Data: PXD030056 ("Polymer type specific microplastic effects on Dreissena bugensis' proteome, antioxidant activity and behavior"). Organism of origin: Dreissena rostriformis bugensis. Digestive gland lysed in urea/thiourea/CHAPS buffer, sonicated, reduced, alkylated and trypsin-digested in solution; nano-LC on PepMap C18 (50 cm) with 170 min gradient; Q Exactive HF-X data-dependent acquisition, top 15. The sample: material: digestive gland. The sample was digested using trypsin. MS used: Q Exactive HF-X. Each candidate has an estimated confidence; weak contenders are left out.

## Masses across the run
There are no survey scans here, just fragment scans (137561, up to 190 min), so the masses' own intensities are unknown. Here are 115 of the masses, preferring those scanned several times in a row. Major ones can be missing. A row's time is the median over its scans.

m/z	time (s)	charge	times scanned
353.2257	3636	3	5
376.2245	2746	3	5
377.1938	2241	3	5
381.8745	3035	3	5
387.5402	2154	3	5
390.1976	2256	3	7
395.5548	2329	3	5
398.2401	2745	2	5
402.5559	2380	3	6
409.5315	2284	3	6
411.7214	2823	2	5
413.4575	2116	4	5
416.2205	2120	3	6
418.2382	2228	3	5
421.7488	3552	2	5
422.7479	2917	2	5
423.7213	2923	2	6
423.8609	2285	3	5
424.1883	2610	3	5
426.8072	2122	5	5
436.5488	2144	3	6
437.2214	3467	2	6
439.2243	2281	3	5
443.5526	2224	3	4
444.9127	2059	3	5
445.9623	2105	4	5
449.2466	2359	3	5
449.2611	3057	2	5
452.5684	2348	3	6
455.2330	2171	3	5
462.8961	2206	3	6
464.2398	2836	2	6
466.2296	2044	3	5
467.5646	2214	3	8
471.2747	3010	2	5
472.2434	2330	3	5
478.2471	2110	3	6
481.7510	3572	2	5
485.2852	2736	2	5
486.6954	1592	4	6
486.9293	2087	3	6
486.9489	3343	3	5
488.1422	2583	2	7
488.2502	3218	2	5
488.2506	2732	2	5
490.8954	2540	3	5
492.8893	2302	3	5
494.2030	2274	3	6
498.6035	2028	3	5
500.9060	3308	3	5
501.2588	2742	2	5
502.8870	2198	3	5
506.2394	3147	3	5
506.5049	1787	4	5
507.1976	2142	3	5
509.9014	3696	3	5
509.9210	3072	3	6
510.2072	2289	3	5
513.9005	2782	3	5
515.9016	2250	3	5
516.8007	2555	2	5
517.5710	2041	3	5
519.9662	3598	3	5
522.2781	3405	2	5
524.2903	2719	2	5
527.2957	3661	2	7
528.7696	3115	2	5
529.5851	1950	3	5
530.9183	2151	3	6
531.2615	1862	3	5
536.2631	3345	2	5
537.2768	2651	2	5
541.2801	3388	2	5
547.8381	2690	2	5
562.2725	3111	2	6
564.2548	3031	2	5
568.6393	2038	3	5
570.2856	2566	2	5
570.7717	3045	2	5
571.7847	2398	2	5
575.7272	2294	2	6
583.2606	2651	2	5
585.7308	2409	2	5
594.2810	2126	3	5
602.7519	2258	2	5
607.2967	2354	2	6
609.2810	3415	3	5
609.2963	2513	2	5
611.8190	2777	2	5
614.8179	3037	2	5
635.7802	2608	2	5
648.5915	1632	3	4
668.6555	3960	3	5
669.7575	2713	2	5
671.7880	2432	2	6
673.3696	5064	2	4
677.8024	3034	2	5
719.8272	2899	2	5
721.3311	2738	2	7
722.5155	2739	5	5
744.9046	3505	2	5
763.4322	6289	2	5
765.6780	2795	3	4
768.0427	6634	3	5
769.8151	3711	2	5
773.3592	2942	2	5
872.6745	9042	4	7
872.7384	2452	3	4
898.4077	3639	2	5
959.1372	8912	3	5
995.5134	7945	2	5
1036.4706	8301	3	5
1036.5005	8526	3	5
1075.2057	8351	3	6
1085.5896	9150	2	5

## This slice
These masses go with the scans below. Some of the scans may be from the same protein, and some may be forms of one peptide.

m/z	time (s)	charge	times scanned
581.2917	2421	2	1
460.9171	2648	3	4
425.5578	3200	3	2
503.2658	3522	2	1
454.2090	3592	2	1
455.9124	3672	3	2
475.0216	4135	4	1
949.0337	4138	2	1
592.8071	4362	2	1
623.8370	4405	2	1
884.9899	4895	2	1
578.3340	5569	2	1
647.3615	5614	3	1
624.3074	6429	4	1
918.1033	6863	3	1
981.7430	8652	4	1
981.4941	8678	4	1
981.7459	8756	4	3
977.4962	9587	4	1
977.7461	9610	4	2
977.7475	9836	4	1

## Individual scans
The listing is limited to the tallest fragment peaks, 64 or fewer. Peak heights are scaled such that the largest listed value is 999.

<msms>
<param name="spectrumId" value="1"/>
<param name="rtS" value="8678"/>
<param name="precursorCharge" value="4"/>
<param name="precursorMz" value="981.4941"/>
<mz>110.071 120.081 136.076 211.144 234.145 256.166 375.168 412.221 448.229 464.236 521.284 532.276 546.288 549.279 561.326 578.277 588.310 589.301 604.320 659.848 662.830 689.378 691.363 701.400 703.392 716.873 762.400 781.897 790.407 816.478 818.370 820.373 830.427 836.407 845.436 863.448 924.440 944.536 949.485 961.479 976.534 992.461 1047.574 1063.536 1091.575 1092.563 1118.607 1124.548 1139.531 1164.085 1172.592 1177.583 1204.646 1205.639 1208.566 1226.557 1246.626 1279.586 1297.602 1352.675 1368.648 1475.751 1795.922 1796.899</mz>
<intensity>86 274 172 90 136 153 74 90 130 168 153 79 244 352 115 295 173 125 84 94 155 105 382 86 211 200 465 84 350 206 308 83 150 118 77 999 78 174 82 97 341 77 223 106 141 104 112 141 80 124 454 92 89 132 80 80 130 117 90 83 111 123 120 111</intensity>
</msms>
Peak assignments:
234.145 y2
464.236 y4
578.277 y5
691.363 y6
762.400 y7
863.448 y8
976.534 y9
1047.574 y10
1118.607 y11
1205.639 y12
1172.592 y22 2+
256.166 b3
604.320 b6
703.392 b7
816.478 b8
944.536 b9
1091.575 b10
546.288 b10 2+
1204.646 b11
659.848 b12 2+
716.873 b13 2+
790.407 b14 2+
845.436 y8-H2O
781.897 b14-NH3 2+
830.427 b15-NH3 2+
211.144 IP internal
375.168 M[+15.9949]LN internal
412.221 PSNL internal
448.229 PNHV internal
549.279 PSNLH internal
689.378 PNHVIQ internal
110.071 imm. H
120.081 imm. F
Leading candidate: AAIPNHVIQM[+15.9949]LNNFPSNLHPMSQFSAAITALNTESK - near certain
Protein: Citrate synthase (DPMN_018783, A0A9D4NHY0, Dreissena polymorpha)

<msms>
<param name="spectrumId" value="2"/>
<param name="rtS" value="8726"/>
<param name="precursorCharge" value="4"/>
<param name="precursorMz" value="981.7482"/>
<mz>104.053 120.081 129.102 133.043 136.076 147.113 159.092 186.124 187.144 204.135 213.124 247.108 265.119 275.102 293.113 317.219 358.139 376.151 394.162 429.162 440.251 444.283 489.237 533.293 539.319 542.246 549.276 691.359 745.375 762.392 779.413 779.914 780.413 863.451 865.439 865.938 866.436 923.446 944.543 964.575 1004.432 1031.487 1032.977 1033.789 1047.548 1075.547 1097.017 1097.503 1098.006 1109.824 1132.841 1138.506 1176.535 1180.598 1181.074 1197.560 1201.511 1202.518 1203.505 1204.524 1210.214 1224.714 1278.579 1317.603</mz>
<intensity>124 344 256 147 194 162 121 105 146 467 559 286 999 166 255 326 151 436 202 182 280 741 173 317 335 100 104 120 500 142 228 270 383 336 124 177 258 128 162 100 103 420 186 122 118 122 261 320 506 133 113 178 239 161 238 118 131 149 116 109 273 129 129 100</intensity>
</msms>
Peak assignments:
147.113 y1
691.359 y6
762.392 y7
863.451 y8
1047.548 y10
1180.598 y22 2+
944.543 b9
129.102 y1-H2O
745.375 y7-NH3
865.439 b16-H2O 2+
865.938 b16-NH3 2+
104.053 imm. M
120.081 imm. F
866.436 b16-NH3 2+ isotope
Leading candidate: AAIPNHVIQMLNNFPSNLHPM[+15.9949]SQFSAAITALNTESK with an M+1 precursor - long shot or AAIPNHVIQM[+15.9949]LNNFPSNLHPMSQFSAAITALNTESK with an M+1 precursor - long shot
Protein: Citrate synthase (DPMN_018783, A0A9D4NHY0, Dreissena polymorpha), if the peptide is right

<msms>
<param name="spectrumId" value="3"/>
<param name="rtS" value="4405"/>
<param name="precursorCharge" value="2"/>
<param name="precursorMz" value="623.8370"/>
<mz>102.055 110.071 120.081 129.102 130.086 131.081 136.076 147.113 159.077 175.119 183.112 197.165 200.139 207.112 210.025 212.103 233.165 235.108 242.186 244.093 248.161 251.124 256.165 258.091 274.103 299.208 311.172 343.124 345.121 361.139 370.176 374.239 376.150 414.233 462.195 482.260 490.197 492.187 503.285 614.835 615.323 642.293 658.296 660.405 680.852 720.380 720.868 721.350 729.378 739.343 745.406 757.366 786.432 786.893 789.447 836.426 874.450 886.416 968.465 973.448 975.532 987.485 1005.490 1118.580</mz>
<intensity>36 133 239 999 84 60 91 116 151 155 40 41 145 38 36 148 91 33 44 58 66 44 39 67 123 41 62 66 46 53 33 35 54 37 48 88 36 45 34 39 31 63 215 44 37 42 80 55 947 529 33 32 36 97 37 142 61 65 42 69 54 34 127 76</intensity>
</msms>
Peak assignments: none
Leading candidate: unknown

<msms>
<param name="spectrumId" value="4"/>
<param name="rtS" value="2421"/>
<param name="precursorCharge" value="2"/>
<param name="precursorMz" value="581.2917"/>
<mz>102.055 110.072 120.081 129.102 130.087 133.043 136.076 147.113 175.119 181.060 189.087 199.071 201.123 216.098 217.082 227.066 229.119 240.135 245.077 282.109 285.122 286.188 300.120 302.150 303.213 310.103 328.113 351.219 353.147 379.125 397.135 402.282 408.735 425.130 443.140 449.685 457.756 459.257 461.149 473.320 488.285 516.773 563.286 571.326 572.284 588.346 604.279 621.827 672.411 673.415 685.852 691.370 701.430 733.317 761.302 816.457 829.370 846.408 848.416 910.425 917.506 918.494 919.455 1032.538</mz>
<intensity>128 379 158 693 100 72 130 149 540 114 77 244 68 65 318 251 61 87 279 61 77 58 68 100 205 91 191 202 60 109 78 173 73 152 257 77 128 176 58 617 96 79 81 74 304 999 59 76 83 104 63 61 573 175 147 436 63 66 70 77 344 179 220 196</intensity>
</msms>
Peak assignments:
175.119 y1
303.213 y2
402.282 y3
473.320 y4
588.346 y5
701.430 y6
351.219 y6 2+
816.457 y7
408.735 y7 2+
917.506 y8
459.257 y8 2+
1032.538 y9
516.773 y9 2+
245.077 b2
461.149 b4
286.188 y2-NH3
571.326 y5-NH3
227.066 b2-H2O
328.113 b3-H2O
443.140 b4-H2O
102.055 a1
217.082 a2
572.284 precursor-H2O 2+
201.123 DL-CO internal
229.119 DL internal
Leading candidate: EDTDLDAVKR - near certain
Protein: Endoplasmic reticulum transmembrane protein (DPMN_005092, A0A9D4MSU0, Dreissena polymorpha)

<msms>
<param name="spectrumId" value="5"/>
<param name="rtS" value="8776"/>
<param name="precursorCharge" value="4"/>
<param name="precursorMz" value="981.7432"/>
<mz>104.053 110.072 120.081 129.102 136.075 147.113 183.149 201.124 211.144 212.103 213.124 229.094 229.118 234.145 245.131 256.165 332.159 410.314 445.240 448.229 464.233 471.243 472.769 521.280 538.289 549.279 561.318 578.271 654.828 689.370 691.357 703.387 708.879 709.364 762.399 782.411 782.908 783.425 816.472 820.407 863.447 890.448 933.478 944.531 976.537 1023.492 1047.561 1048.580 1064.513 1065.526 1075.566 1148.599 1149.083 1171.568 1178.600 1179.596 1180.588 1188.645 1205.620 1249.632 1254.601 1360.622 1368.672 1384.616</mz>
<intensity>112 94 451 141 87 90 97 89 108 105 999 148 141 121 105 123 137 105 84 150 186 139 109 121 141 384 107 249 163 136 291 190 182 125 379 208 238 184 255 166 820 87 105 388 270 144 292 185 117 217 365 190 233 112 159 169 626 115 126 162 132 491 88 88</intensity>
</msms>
Peak assignments:
147.113 y1
234.145 y2
464.233 y4
578.271 y5
691.357 y6
762.399 y7
863.447 y8
976.537 y9
1047.561 y10
1205.620 y12
1180.588 y22 2+
256.165 b3
703.387 b7
816.472 b8
944.531 b9
472.769 b9 2+
1075.566 b10
538.289 b10 2+
1188.645 b11
708.879 b13 2+
782.411 b14 2+
1178.600 b21 2+
129.102 y1-H2O
1171.568 y22-H2O 2+
183.149 IP-CO internal
211.144 IP internal
212.103 PN internal
229.094 NN internal
245.131 ML internal
332.159 FPS internal
448.229 PNHV internal
549.279 PSNLH internal
561.318 PNHVI internal
689.370 PNHVIQ internal
104.053 imm. M
110.072 imm. H
120.081 imm. F
782.908 b14 2+ isotope
Leading candidate: AAIPNHVIQMLNNFPSNLHPM[+15.9949]SQFSAAITALNTESK with an M+1 precursor - likely or AAIPNHVIQMLN[+0.9840]NFPSNLHPM[+15.9949]SQFSAAITALNTESK - long shot
Protein: Citrate synthase (DPMN_018783, A0A9D4NHY0, Dreissena polymorpha), if the peptide is right

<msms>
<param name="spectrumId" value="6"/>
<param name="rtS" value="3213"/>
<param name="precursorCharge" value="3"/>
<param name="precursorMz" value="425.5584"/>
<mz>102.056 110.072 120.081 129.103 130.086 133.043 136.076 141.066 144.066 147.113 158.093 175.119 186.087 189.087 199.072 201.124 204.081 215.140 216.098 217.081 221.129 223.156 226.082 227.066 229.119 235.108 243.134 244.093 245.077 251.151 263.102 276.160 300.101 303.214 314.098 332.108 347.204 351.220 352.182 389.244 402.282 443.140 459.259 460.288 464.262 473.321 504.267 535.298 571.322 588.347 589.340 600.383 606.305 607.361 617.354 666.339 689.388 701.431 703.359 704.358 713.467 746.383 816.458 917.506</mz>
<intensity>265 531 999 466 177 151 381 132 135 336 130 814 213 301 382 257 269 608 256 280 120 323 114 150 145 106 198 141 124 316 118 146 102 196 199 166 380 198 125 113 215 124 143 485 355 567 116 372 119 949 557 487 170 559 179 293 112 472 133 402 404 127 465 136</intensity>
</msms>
Against scan 4, this peptide measures about 113.08 Da heavier. Shared peaks include that scan's y3, y4, y5, y6, y6 2+, y7, y8 and y8 2+.
Peak assignments:
175.119 y1
303.214 y2
402.282 y3
473.321 y4
588.347 y5
701.431 y6
351.220 y6 2+
816.458 y7
917.506 y8
459.259 y8 2+
243.134 b2
158.093 y1-NH3
571.322 y5-NH3
215.140 a2
314.098 DTD-H2O internal
332.108 DTD internal
102.056 imm. E
Leading candidate: LEDTDLDAVKR - near certain
Protein: Endoplasmic reticulum transmembrane protein (DPMN_005092, A0A9D4MSU0, Dreissena polymorpha)

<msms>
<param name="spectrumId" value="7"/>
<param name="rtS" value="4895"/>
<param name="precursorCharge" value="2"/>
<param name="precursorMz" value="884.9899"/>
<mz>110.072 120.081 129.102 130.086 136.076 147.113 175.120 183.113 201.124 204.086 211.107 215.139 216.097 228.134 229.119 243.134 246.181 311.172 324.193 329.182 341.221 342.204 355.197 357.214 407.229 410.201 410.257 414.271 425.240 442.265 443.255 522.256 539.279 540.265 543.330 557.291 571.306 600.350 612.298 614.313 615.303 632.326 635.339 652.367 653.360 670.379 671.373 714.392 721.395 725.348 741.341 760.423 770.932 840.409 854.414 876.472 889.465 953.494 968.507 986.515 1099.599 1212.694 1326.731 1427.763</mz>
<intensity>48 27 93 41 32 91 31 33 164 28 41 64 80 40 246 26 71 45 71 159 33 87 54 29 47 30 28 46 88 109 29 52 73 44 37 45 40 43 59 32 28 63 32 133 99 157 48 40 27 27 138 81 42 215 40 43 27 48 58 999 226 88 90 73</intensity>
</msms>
Peak assignments:
147.113 y1
246.181 y2
632.326 y5
760.423 y6
889.465 y7
986.515 y8
1099.599 y9
1212.694 y10
1326.731 y11
1427.763 y12
714.392 y12 2+
770.932 y13 2+
229.119 b2
342.204 b3
443.255 b4
557.291 b5
670.379 b6
129.102 y1-H2O
130.086 y1-NH3
357.214 y3-H2O
614.313 y5-H2O
615.303 y5-NH3
968.507 y8-H2O
211.107 b2-H2O
324.193 b3-H2O
425.240 b4-H2O
539.279 b5-H2O
540.265 b5-NH3
652.367 b6-H2O
653.360 b6-NH3
201.124 a2
876.472 precursor-NH3 2+
215.139 LT internal
216.097 TN internal
228.134 NL internal
311.172 LTN-H2O internal
329.182 LTN internal
341.221 NLI internal
355.197 PEK internal
442.265 LTNL internal
612.298 PEKQE internal
741.341 PEKQEE internal
Leading candidate: EVLTNLIPEKQEEVK - near certain
Protein: Citrate synthase (DPMN_018783, A0A9D4NHY0, Dreissena polymorpha)

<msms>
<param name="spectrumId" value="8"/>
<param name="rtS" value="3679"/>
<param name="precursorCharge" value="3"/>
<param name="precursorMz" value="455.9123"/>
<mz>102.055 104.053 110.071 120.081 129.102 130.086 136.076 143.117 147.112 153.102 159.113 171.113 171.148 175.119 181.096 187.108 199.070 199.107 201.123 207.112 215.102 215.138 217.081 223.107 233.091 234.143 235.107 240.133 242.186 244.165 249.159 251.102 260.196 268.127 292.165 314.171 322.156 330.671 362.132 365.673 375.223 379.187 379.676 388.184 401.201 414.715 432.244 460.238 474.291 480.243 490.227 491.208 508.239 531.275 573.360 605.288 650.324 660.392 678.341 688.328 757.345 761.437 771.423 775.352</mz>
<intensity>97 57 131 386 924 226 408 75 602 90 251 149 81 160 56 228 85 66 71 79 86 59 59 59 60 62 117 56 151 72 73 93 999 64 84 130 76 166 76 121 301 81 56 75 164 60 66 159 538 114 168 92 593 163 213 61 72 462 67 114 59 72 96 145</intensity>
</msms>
Peak assignments:
147.112 y1
260.196 y2
375.223 y3
474.291 y4
573.360 y5
660.392 y6
761.437 y7
292.165 b2
508.239 b4
605.288 b5
129.102 y1-H2O
130.086 y1-NH3
242.186 y2-H2O
181.096 b3-H2O 2+
490.227 b4-H2O
491.208 b4-NH3
688.328 b6-H2O
388.184 b7-H2O 2+
480.243 a4
159.113 SV-CO internal
171.113 PT-CO internal
187.108 SV internal
199.070 SE-H2O internal
199.107 PT internal
215.102 VD internal
217.081 SE internal
223.107 YS-CO internal
233.091 YS-H2O internal
251.102 YS internal
314.171 VVD internal
401.201 SVVD internal
102.055 imm. E
136.076 imm. Y
Leading candidate: KYSEPTSVVDLK - near certain
Protein: Endoplasmic reticulum transmembrane protein (DPMN_005092, A0A9D4MSU0, Dreissena polymorpha)

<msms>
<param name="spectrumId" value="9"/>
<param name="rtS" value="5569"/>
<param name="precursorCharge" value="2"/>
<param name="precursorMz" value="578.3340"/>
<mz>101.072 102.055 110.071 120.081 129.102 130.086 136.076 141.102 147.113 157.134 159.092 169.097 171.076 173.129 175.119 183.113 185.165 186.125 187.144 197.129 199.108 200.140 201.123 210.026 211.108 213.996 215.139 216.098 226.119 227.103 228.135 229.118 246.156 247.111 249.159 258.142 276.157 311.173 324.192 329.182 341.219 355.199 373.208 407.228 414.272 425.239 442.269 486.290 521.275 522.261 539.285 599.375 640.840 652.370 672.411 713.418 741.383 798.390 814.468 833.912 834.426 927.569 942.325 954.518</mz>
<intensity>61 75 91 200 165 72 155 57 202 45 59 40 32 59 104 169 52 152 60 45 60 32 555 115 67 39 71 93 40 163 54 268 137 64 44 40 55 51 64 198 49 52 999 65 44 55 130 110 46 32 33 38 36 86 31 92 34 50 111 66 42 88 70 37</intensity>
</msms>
Relative to scan 7, the neutral mass is about 613.31 Da lighter. Recurring here: that scan's b2 and y1. Shifted by that mass: scan 7's y7 to 276.157 (y2 here), y8 to 373.208 (y3 here), y9 to 486.290 (y4 here), y10 to 599.375 (y5 here), y11 to 713.418 (y6 here).
Peak assignments:
147.113 y1
276.157 y2
373.208 y3
486.290 y4
599.375 y5
713.418 y6
814.468 y7
229.118 b2
129.102 y1-H2O
130.086 y1-NH3
258.142 y2-H2O
355.199 y3-H2O
211.108 b2-H2O
324.192 b3-H2O
425.239 b4-H2O
539.285 b5-H2O
652.370 b6-H2O
102.055 a1
201.123 a2
187.144 LT-CO internal
197.129 LT-H2O internal
199.108 PE-CO internal
200.140 NL-CO internal
215.139 LT internal
216.098 TN internal
227.103 PE internal
228.135 NL internal
311.173 LTN-H2O internal
329.182 LTN internal
341.219 NLI internal
442.269 LTNL internal
Leading candidate: EVLTNLIPEK - near certain
Protein: Citrate synthase (DPMN_018783, A0A9D4NHY0, Dreissena polymorpha)

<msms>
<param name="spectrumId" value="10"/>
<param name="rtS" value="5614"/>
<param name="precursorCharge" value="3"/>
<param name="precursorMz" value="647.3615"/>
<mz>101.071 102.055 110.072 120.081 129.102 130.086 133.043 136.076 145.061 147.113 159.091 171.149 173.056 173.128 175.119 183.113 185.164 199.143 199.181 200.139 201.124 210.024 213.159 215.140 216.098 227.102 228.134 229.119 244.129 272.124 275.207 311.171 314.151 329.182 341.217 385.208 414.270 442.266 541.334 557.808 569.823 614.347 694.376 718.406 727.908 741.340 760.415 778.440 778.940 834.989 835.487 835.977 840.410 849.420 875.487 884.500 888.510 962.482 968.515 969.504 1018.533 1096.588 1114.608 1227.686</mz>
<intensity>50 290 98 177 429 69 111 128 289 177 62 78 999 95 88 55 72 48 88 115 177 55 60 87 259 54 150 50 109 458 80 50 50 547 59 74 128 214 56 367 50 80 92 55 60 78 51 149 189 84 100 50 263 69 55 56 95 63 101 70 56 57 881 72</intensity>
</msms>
Peak assignments:
147.113 y1
275.207 y2
760.415 y6
888.510 y7
1114.608 y9
557.808 y9 2+
1227.686 y10
614.347 y10 2+
727.908 y12 2+
778.440 y13 2+
834.989 y14 2+
884.500 y15 2+
173.056 b1
272.124 b2
385.208 b3
129.102 y1-H2O
130.086 y1-NH3
1096.588 y9-H2O
145.061 a1
244.129 a2
185.164 VL-CO internal
200.139 NL-CO internal
201.124 EV-CO internal
213.159 VL internal
215.140 LT internal
216.098 TN internal
227.102 PE internal
228.134 NL internal
229.119 EV internal
311.171 LTN-H2O internal
329.182 LTN internal
341.217 NLI internal
442.266 LTNL internal
741.340 PEKQEE internal
101.071 imm. Q
102.055 imm. E
778.940 y13 2+ isotope
835.487 y14 2+ isotope
Leading candidate: [+43.0058]-EVLTNLIPEKQEEVKK - very likely
Protein: Citrate synthase (DPMN_018783, A0A9D4NHY0, Dreissena polymorpha)

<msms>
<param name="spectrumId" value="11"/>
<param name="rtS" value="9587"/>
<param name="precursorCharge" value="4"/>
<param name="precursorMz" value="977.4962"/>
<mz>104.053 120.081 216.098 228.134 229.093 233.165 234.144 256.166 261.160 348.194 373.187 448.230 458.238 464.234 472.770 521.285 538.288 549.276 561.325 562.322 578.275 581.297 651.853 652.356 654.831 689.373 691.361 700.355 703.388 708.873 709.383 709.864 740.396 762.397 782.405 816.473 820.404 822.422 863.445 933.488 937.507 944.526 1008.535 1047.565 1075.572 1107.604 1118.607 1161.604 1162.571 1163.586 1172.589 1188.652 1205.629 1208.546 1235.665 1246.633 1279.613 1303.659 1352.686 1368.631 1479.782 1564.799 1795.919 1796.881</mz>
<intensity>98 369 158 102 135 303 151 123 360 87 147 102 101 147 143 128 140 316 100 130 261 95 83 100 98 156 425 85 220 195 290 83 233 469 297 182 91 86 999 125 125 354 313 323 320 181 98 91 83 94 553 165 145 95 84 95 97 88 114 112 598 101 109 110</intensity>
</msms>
Against scan 1, this peptide measures about 15.99 Da lighter. The peaks in common include scan 1's y5, y6, y7, y8, y10, y11, y12 and y22 2+. Shifted by that mass, divided by the ion's charge: scan 1's b10 to 1075.572, b10 2+ to 538.288, b11 to 1188.652, b12 2+ to 651.853, b13 2+ to 708.873.
Peak assignments:
234.144 y2
464.234 y4
578.275 y5
691.361 y6
762.397 y7
863.445 y8
1047.565 y10
1118.607 y11
1205.629 y12
1352.686 y13
1172.589 y22 2+
256.166 b3
703.388 b7
816.473 b8
944.526 b9
472.770 b9 2+
1075.572 b10
538.288 b10 2+
1188.652 b11
651.853 b12 2+
708.873 b13 2+
782.405 b14 2+
373.187 y7-NH3 2+
1163.586 y22-H2O 2+
700.355 b13-NH3 2+
822.422 b15-NH3 2+
216.098 SQ internal
228.134 LN internal
229.093 NN internal
448.230 PNHV internal
549.276 PSNLH internal
689.373 PNHVIQ internal
104.053 imm. M
120.081 imm. F
652.356 b12 2+ isotope
Leading candidate: AAIPNHVIQMLNNFPSNLHPMSQFSAAITALNTESK - near certain
Protein: Citrate synthase (DPMN_018783, A0A9D4NHY0, Dreissena polymorpha)

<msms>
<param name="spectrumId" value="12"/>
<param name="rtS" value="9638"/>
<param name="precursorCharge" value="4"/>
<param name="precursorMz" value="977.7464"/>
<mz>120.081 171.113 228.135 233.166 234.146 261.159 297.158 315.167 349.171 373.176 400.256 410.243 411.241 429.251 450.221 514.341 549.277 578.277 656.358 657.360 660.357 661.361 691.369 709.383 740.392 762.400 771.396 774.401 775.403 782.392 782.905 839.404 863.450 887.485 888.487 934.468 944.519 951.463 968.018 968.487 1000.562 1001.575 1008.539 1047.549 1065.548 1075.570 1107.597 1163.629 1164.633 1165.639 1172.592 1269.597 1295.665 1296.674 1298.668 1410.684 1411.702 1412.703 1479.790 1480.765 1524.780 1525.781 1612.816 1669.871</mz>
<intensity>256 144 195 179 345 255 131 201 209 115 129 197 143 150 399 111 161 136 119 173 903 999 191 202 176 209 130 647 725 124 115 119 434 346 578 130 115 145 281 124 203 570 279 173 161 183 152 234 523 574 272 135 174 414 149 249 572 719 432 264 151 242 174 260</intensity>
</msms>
Peak assignments:
234.146 y2
578.277 y5
691.369 y6
762.400 y7
863.450 y8
1047.549 y10
1480.765 y14
1172.592 y22 2+
944.519 b9
1075.570 b10
775.403 y15-H2O 2+
1269.597 b23-NH3 2+
120.081 imm. F
Leading candidate: AAIPNHVIQMLNNFPSNLHPMSQFSAAITALNTESK with an M+1 precursor - toss-up or AAIPNHVIQMLN[+0.9840]NFPSNLHPMSQFSAAITALNTESK - long shot or AAIPNHVIQMLNN[+0.9840]FPSNLHPMSQFSAAITALNTESK - long shot
Protein: Citrate synthase (DPMN_018783, A0A9D4NHY0, Dreissena polymorpha)

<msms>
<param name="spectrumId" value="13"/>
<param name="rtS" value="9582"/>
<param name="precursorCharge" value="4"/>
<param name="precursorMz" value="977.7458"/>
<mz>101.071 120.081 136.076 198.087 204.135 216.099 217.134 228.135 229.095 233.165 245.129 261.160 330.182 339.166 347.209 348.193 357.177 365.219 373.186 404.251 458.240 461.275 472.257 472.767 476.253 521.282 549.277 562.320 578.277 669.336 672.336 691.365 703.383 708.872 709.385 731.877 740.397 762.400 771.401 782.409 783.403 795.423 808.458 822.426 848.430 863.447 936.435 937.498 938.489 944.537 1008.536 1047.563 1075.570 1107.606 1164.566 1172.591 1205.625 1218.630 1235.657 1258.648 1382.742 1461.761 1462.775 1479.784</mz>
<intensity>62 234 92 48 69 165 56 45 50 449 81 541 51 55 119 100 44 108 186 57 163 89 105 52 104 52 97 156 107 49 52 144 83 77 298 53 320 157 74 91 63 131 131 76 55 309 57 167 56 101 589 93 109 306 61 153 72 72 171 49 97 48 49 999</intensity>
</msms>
Peak assignments:
578.277 y5
691.365 y6
762.400 y7
863.447 y8
1047.563 y10
1205.625 y12
1172.591 y22 2+
703.383 b7
944.537 b9
472.767 b9 2+
1075.570 b10
708.872 b13 2+
782.409 b14 2+
373.186 y7-NH3 2+
1462.775 y14-H2O
731.877 y14-H2O 2+
822.426 b15-NH3 2+
472.257 VIQM internal
549.277 PSNLH internal
101.071 imm. Q
120.081 imm. F
Leading candidate: AAIPNHVIQMLNNFPSNLHPMSQFSAAITALNTESK with an M+1 precursor - very likely
Protein: Citrate synthase (DPMN_018783, A0A9D4NHY0, Dreissena polymorpha)

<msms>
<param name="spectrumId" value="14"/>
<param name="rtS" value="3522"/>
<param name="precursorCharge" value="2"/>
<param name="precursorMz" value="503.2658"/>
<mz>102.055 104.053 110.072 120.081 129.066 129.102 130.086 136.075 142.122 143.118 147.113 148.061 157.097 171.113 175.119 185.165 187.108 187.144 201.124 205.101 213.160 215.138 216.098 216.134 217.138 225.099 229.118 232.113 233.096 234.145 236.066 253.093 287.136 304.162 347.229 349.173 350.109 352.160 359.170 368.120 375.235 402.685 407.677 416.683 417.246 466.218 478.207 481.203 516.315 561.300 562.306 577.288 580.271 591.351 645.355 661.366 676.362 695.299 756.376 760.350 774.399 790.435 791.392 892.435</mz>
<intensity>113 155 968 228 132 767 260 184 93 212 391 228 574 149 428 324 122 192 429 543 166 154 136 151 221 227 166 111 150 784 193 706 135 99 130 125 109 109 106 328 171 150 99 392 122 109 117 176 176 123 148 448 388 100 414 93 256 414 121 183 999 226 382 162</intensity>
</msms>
Peak assignments:
175.119 y1
375.235 y3
577.288 y5
676.362 y6
791.392 y7
892.435 y8
215.138 b2
187.144 a2
Leading candidate: LTDVSDLSR - very likely
Protein: Zinc finger ZPR1-type domain-containing protein (DPMN_078492, A0A9D4BQJ4, Dreissena polymorpha)

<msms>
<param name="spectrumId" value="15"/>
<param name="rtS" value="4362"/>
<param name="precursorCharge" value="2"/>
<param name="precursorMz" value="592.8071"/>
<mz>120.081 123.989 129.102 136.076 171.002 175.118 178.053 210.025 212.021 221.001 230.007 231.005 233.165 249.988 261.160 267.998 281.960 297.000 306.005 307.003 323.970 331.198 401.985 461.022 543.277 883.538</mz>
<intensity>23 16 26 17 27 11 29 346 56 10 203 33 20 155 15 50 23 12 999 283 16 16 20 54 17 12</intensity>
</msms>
Peak assignments:
331.198 y3
543.277 y5
261.160 b2
129.102 y1-H2O
233.165 a2
120.081 imm. F
Leading candidate: LFFPHPDPSK - very likely
Protein: Chitin-binding type-2 domain-containing protein (DPMN_005623, A0A9D4MTU6, Dreissena polymorpha)

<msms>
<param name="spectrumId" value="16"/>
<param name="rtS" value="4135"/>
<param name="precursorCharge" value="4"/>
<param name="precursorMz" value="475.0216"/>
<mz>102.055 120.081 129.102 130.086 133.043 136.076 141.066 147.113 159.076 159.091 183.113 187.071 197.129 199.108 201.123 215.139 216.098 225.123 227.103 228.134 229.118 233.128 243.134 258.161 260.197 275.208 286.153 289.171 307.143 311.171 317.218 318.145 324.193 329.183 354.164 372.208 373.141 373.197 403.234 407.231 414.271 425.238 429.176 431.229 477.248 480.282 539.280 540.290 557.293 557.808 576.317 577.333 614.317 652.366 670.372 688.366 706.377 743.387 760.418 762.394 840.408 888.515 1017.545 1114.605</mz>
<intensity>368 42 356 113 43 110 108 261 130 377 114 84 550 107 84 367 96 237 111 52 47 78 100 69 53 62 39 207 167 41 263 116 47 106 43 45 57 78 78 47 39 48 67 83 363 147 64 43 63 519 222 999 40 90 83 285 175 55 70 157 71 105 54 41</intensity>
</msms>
Compared with scan 10, this peptide measures about 43.01 Da lighter. Shared peaks include that scan's y1, y2, y6, y7, y9 and y9 2+. Shifted by that mass: scan 10's b2 to 229.118.
Peak assignments:
147.113 y1
275.208 y2
760.418 y6
888.515 y7
1114.605 y9
557.808 y9 2+
372.208 y9 3+
229.118 b2
557.293 b5
670.372 b6
762.394 b13 2+
129.102 y1-H2O
130.086 y1-NH3
743.387 y6-NH3
324.193 b3-H2O
425.238 b4-H2O
539.280 b5-H2O
652.366 b6-H2O
102.055 a1
201.123 a2
311.171 LTN-H2O internal
329.183 LTN internal
Leading candidate: EVLTNLIPEKQEEVKK - near certain
Protein: Citrate synthase (DPMN_018783, A0A9D4NHY0, Dreissena polymorpha)

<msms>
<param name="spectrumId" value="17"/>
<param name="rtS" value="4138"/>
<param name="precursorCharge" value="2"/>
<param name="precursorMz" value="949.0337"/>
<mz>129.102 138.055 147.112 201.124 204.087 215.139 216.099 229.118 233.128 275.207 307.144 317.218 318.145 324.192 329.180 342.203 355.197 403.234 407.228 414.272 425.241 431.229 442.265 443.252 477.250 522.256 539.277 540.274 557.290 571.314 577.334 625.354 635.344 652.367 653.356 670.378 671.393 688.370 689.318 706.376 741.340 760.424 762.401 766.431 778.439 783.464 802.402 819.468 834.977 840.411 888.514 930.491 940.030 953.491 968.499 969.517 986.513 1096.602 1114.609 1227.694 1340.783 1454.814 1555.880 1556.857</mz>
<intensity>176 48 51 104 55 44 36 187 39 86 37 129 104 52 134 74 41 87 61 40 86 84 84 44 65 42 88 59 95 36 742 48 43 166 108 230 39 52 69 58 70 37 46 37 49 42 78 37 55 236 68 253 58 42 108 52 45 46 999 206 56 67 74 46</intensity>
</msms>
The same neutral mass as scan 16, at another charge and at about the same time. Recurring here: that scan's b5, b6, b13 2+, y1, y2, y6, y7 and y9.
Peak assignments:
147.112 y1
275.207 y2
760.424 y6
888.514 y7
1114.609 y9
1227.694 y10
1340.783 y11
1454.814 y12
1555.880 y13
778.439 y13 2+
834.977 y14 2+
229.118 b2
342.203 b3
443.252 b4
557.290 b5
670.378 b6
783.464 b7
762.401 b13 2+
129.102 y1-H2O
1096.602 y9-H2O
324.192 b3-H2O
425.241 b4-H2O
539.277 b5-H2O
540.274 b5-NH3
652.367 b6-H2O
653.356 b6-NH3
766.431 b7-NH3
201.124 a2
940.030 precursor-H2O 2+
215.139 LT internal
216.099 TN internal
329.180 LTN internal
355.197 PEK internal
442.265 LTNL internal
741.340 PEKQEE internal
Leading candidate: EVLTNLIPEKQEEVKK - near certain
Protein: Citrate synthase (DPMN_018783, A0A9D4NHY0, Dreissena polymorpha)

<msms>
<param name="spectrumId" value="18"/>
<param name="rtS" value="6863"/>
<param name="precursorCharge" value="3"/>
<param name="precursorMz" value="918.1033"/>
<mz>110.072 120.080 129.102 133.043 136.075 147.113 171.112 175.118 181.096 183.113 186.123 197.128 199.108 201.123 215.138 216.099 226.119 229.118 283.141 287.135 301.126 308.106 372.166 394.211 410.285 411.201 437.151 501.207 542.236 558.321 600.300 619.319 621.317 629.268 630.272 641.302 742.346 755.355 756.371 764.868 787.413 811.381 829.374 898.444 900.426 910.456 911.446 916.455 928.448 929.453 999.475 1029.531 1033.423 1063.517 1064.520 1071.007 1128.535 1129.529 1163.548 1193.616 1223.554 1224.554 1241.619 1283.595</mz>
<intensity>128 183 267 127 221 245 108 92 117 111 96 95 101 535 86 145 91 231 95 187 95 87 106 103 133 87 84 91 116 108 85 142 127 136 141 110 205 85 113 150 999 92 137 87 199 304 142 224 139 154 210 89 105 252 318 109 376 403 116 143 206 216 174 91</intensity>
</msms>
Peak assignments: none
Leading candidate: no peptide assigned
A peptide near this m/z would explain some peaks: AYHEQLSVAEITNAC[+57.0215]FEPANQMVK/3 at m/z 917.44, with y1 147.113, b3 372.166, b4 501.207, y5 619.319, b5 629.268, y7 787.413, y8 916.455, b8 928.448, y9 1063.517, b10 1128.535, y10 1223.554, b11 1241.619

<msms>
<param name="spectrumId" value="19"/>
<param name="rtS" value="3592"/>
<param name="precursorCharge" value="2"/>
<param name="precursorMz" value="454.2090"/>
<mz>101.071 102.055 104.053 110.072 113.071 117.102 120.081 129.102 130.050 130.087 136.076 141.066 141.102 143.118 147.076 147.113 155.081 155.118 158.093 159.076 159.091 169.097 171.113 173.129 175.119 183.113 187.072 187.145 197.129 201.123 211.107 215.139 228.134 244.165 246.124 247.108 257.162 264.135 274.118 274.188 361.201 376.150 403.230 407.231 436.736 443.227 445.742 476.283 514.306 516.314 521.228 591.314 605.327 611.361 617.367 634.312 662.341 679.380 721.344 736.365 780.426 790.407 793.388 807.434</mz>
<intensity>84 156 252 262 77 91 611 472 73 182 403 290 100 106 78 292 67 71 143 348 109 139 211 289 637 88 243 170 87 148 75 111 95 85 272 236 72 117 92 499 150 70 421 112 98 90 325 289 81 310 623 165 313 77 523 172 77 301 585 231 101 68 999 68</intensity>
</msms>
Peak assignments: none
Leading candidate: no peptide assigned

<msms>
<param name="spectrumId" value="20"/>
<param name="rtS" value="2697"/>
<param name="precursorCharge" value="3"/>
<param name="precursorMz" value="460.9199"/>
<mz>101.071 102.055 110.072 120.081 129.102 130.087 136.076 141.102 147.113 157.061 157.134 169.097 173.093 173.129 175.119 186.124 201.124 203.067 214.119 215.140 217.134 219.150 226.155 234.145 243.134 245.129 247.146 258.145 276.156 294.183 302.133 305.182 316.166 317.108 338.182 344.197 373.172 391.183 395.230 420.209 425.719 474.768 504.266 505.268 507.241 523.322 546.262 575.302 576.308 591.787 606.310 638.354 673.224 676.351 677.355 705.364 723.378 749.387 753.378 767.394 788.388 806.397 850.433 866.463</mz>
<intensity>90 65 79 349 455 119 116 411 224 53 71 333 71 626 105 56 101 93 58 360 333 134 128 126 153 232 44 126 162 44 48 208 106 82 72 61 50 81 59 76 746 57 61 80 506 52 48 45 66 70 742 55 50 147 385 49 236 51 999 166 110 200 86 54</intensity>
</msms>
Peak assignments: none
Leading candidate: not identified

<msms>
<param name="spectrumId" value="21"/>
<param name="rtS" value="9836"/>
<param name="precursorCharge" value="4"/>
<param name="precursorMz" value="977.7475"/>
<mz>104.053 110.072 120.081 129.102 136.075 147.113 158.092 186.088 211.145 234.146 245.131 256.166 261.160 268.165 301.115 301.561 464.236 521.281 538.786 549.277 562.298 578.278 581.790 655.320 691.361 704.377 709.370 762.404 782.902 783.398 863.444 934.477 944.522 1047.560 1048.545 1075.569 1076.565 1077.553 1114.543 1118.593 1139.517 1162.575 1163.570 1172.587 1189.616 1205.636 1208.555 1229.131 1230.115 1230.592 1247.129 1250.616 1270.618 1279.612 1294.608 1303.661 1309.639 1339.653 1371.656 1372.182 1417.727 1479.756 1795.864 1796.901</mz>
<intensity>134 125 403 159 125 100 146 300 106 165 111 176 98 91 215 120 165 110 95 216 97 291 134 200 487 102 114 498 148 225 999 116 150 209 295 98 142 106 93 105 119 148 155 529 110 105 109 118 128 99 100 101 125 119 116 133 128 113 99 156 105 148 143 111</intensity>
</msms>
Relative to scan 11, this peptide measures about 1.01 Da heavier. Recurring here: scan 11's y5, y6, y7, y8, y10, y11, y12 and y22 2+. Moved by the same mass, divided by the ion's charge: scan 11's b7 to 704.377, b10 to 1076.565, b10 2+ to 538.786, b13 2+ to 709.370, b14 2+ to 782.902.
Peak assignments:
147.113 y1
234.146 y2
464.236 y4
578.278 y5
691.361 y6
762.404 y7
863.444 y8
1047.560 y10
1118.593 y11
1205.636 y12
1795.864 y17
1172.587 y22 2+
256.166 b3
704.377 b7
1076.565 b10
538.786 b10 2+
1189.616 b11
1303.661 b12
1417.727 b13
709.370 b13 2+
782.902 b14 2+
129.102 y1-H2O
1163.570 y22-H2O 2+
1294.608 y24-NH3 2+
1162.575 b21-NH3 2+
211.145 IP internal
245.131 ML internal
549.277 PSNLH internal
562.298 PN[+0.9840]HVI internal
104.053 imm. M
110.072 imm. H
120.081 imm. F
783.398 b14 2+ isotope
Leading candidate: AAIPN[+0.9840]HVIQMLNNFPSNLHPMSQFSAAITALNTESK - likely or AAIPNHVIQMLN[+0.9840]NFPSNLHPMSQFSAAITALNTESK - long shot or AAIPNHVIQMLNN[+0.9840]FPSNLHPMSQFSAAITALNTESK - long shot
Protein: Citrate synthase (DPMN_018783, A0A9D4NHY0, Dreissena polymorpha)

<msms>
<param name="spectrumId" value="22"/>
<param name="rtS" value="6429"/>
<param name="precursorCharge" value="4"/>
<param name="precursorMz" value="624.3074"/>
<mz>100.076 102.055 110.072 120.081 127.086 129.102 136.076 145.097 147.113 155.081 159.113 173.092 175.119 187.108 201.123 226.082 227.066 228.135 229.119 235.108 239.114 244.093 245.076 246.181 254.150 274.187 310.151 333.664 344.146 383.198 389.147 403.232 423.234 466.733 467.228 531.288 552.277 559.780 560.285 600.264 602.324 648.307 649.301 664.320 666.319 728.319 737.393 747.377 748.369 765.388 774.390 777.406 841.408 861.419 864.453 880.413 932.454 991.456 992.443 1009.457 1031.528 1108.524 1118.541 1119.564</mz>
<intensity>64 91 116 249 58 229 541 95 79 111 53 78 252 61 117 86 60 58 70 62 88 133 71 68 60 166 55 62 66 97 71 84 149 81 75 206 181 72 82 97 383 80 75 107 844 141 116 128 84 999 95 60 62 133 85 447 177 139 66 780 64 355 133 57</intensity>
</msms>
Peak assignments: none
Leading candidate: unassigned

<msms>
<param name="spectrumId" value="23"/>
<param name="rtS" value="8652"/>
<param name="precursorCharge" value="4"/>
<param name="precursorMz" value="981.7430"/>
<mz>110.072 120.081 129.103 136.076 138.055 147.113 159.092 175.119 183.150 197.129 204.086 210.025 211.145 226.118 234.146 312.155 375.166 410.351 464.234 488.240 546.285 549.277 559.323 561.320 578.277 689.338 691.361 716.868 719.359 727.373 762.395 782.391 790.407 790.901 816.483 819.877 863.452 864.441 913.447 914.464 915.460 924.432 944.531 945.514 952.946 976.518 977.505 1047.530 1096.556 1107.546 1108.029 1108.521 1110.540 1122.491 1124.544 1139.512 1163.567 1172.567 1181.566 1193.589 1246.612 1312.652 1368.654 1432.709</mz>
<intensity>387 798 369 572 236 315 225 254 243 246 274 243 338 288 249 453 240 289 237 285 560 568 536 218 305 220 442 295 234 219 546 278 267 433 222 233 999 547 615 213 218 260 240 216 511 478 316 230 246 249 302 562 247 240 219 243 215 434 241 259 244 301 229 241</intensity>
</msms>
Peak assignments:
147.113 y1
234.146 y2
464.234 y4
578.277 y5
691.361 y6
762.395 y7
863.452 y8
976.518 y9
1172.567 y22 2+
816.483 b8
944.531 b9
546.285 b10 2+
1432.709 b13
716.868 b13 2+
790.407 b14 2+
129.103 y1-H2O
1163.567 y22-H2O 2+
375.166 M[+15.9949]LN internal
549.277 PSNLH internal
110.072 imm. H
120.081 imm. F
790.901 b14 2+ isotope
Leading candidate: AAIPNHVIQM[+15.9949]LNNFPSNLHPMSQFSAAITALNTESK with an M+1 precursor - toss-up or AAIPNHVIQM[+15.9949]LNNFPSN[+0.9840]LHPMSQFSAAITALNTESK - long shot or AAIPNHVIQM[+15.9949]LNNFPSNLHPMSQ[+0.9840]FSAAITALNTESK - long shot
Protein: Citrate synthase (DPMN_018783, A0A9D4NHY0, Dreissena polymorpha)

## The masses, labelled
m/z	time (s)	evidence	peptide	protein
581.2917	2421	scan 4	EDTDLDAVKR	Endoplasmic reticulum transmembrane protein (A0A9D4MSU0)
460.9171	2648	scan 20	unknown	-
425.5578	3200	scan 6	LEDTDLDAVKR	Endoplasmic reticulum transmembrane protein (A0A9D4MSU0)
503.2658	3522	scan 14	LTDVSDLSR	Zinc finger ZPR1-type domain-containing protein (A0A9D4BQJ4)
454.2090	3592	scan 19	unknown	-
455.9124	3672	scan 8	KYSEPTSVVDLK	Endoplasmic reticulum transmembrane protein (A0A9D4MSU0)
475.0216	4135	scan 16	EVLTNLIPEKQEEVKK	Citrate synthase (A0A9D4NHY0)
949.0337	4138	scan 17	EVLTNLIPEKQEEVKK	Citrate synthase (A0A9D4NHY0)
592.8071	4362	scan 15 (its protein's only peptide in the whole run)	LFFPHPDPSK	Chitin-binding type-2 domain-containing protein (A0A9D4MTU6) (rests on one peptide)
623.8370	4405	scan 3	unknown	-
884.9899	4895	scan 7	EVLTNLIPEKQEEVK	Citrate synthase (A0A9D4NHY0)
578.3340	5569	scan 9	EVLTNLIPEK	Citrate synthase (A0A9D4NHY0)
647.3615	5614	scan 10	[+43.0058]-EVLTNLIPEKQEEVKK	Citrate synthase (A0A9D4NHY0)
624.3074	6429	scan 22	unknown	-
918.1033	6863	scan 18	unknown	-
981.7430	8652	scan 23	AAIPNHVIQM[+15.9949]LNNFPSNLHPMSQFSAAITALNTESK with an M+1 precursor (modification uncertain)	Citrate synthase (A0A9D4NHY0)
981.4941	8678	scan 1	AAIPNHVIQM[+15.9949]LNNFPSNLHPMSQFSAAITALNTESK	Citrate synthase (A0A9D4NHY0)
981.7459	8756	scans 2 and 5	AAIPNHVIQMLNNFPSNLHPM[+15.9949]SQFSAAITALNTESK with an M+1 precursor (uncertain)	Citrate synthase (A0A9D4NHY0), if the peptide is right
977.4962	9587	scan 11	AAIPNHVIQMLNNFPSNLHPMSQFSAAITALNTESK	Citrate synthase (A0A9D4NHY0)
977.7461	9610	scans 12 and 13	AAIPNHVIQMLNNFPSNLHPMSQFSAAITALNTESK with an M+1 precursor	Citrate synthase (A0A9D4NHY0)
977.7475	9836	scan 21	AAIPN[+0.9840]HVIQMLNNFPSNLHPMSQFSAAITALNTESK (site uncertain)	Citrate synthase (A0A9D4NHY0)

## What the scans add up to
- Scans 1, 7, 9, 10, 11, 12, 13, 16, 17, 21 and 23: 4 peptides of Citrate synthase (DPMN_018783, A0A9D4NHY0, Dreissena polymorpha). These scans cover residues 34-49 and 146-181 of its 467 residues. Scans 2 and 5 may belong here too.
- Scans 4, 6 and 8: 3 peptides of Endoplasmic reticulum transmembrane protein (DPMN_005092, A0A9D4MSU0, Dreissena polymorpha). These scans cover residues 72-83 and 163-173 of its 227 residues.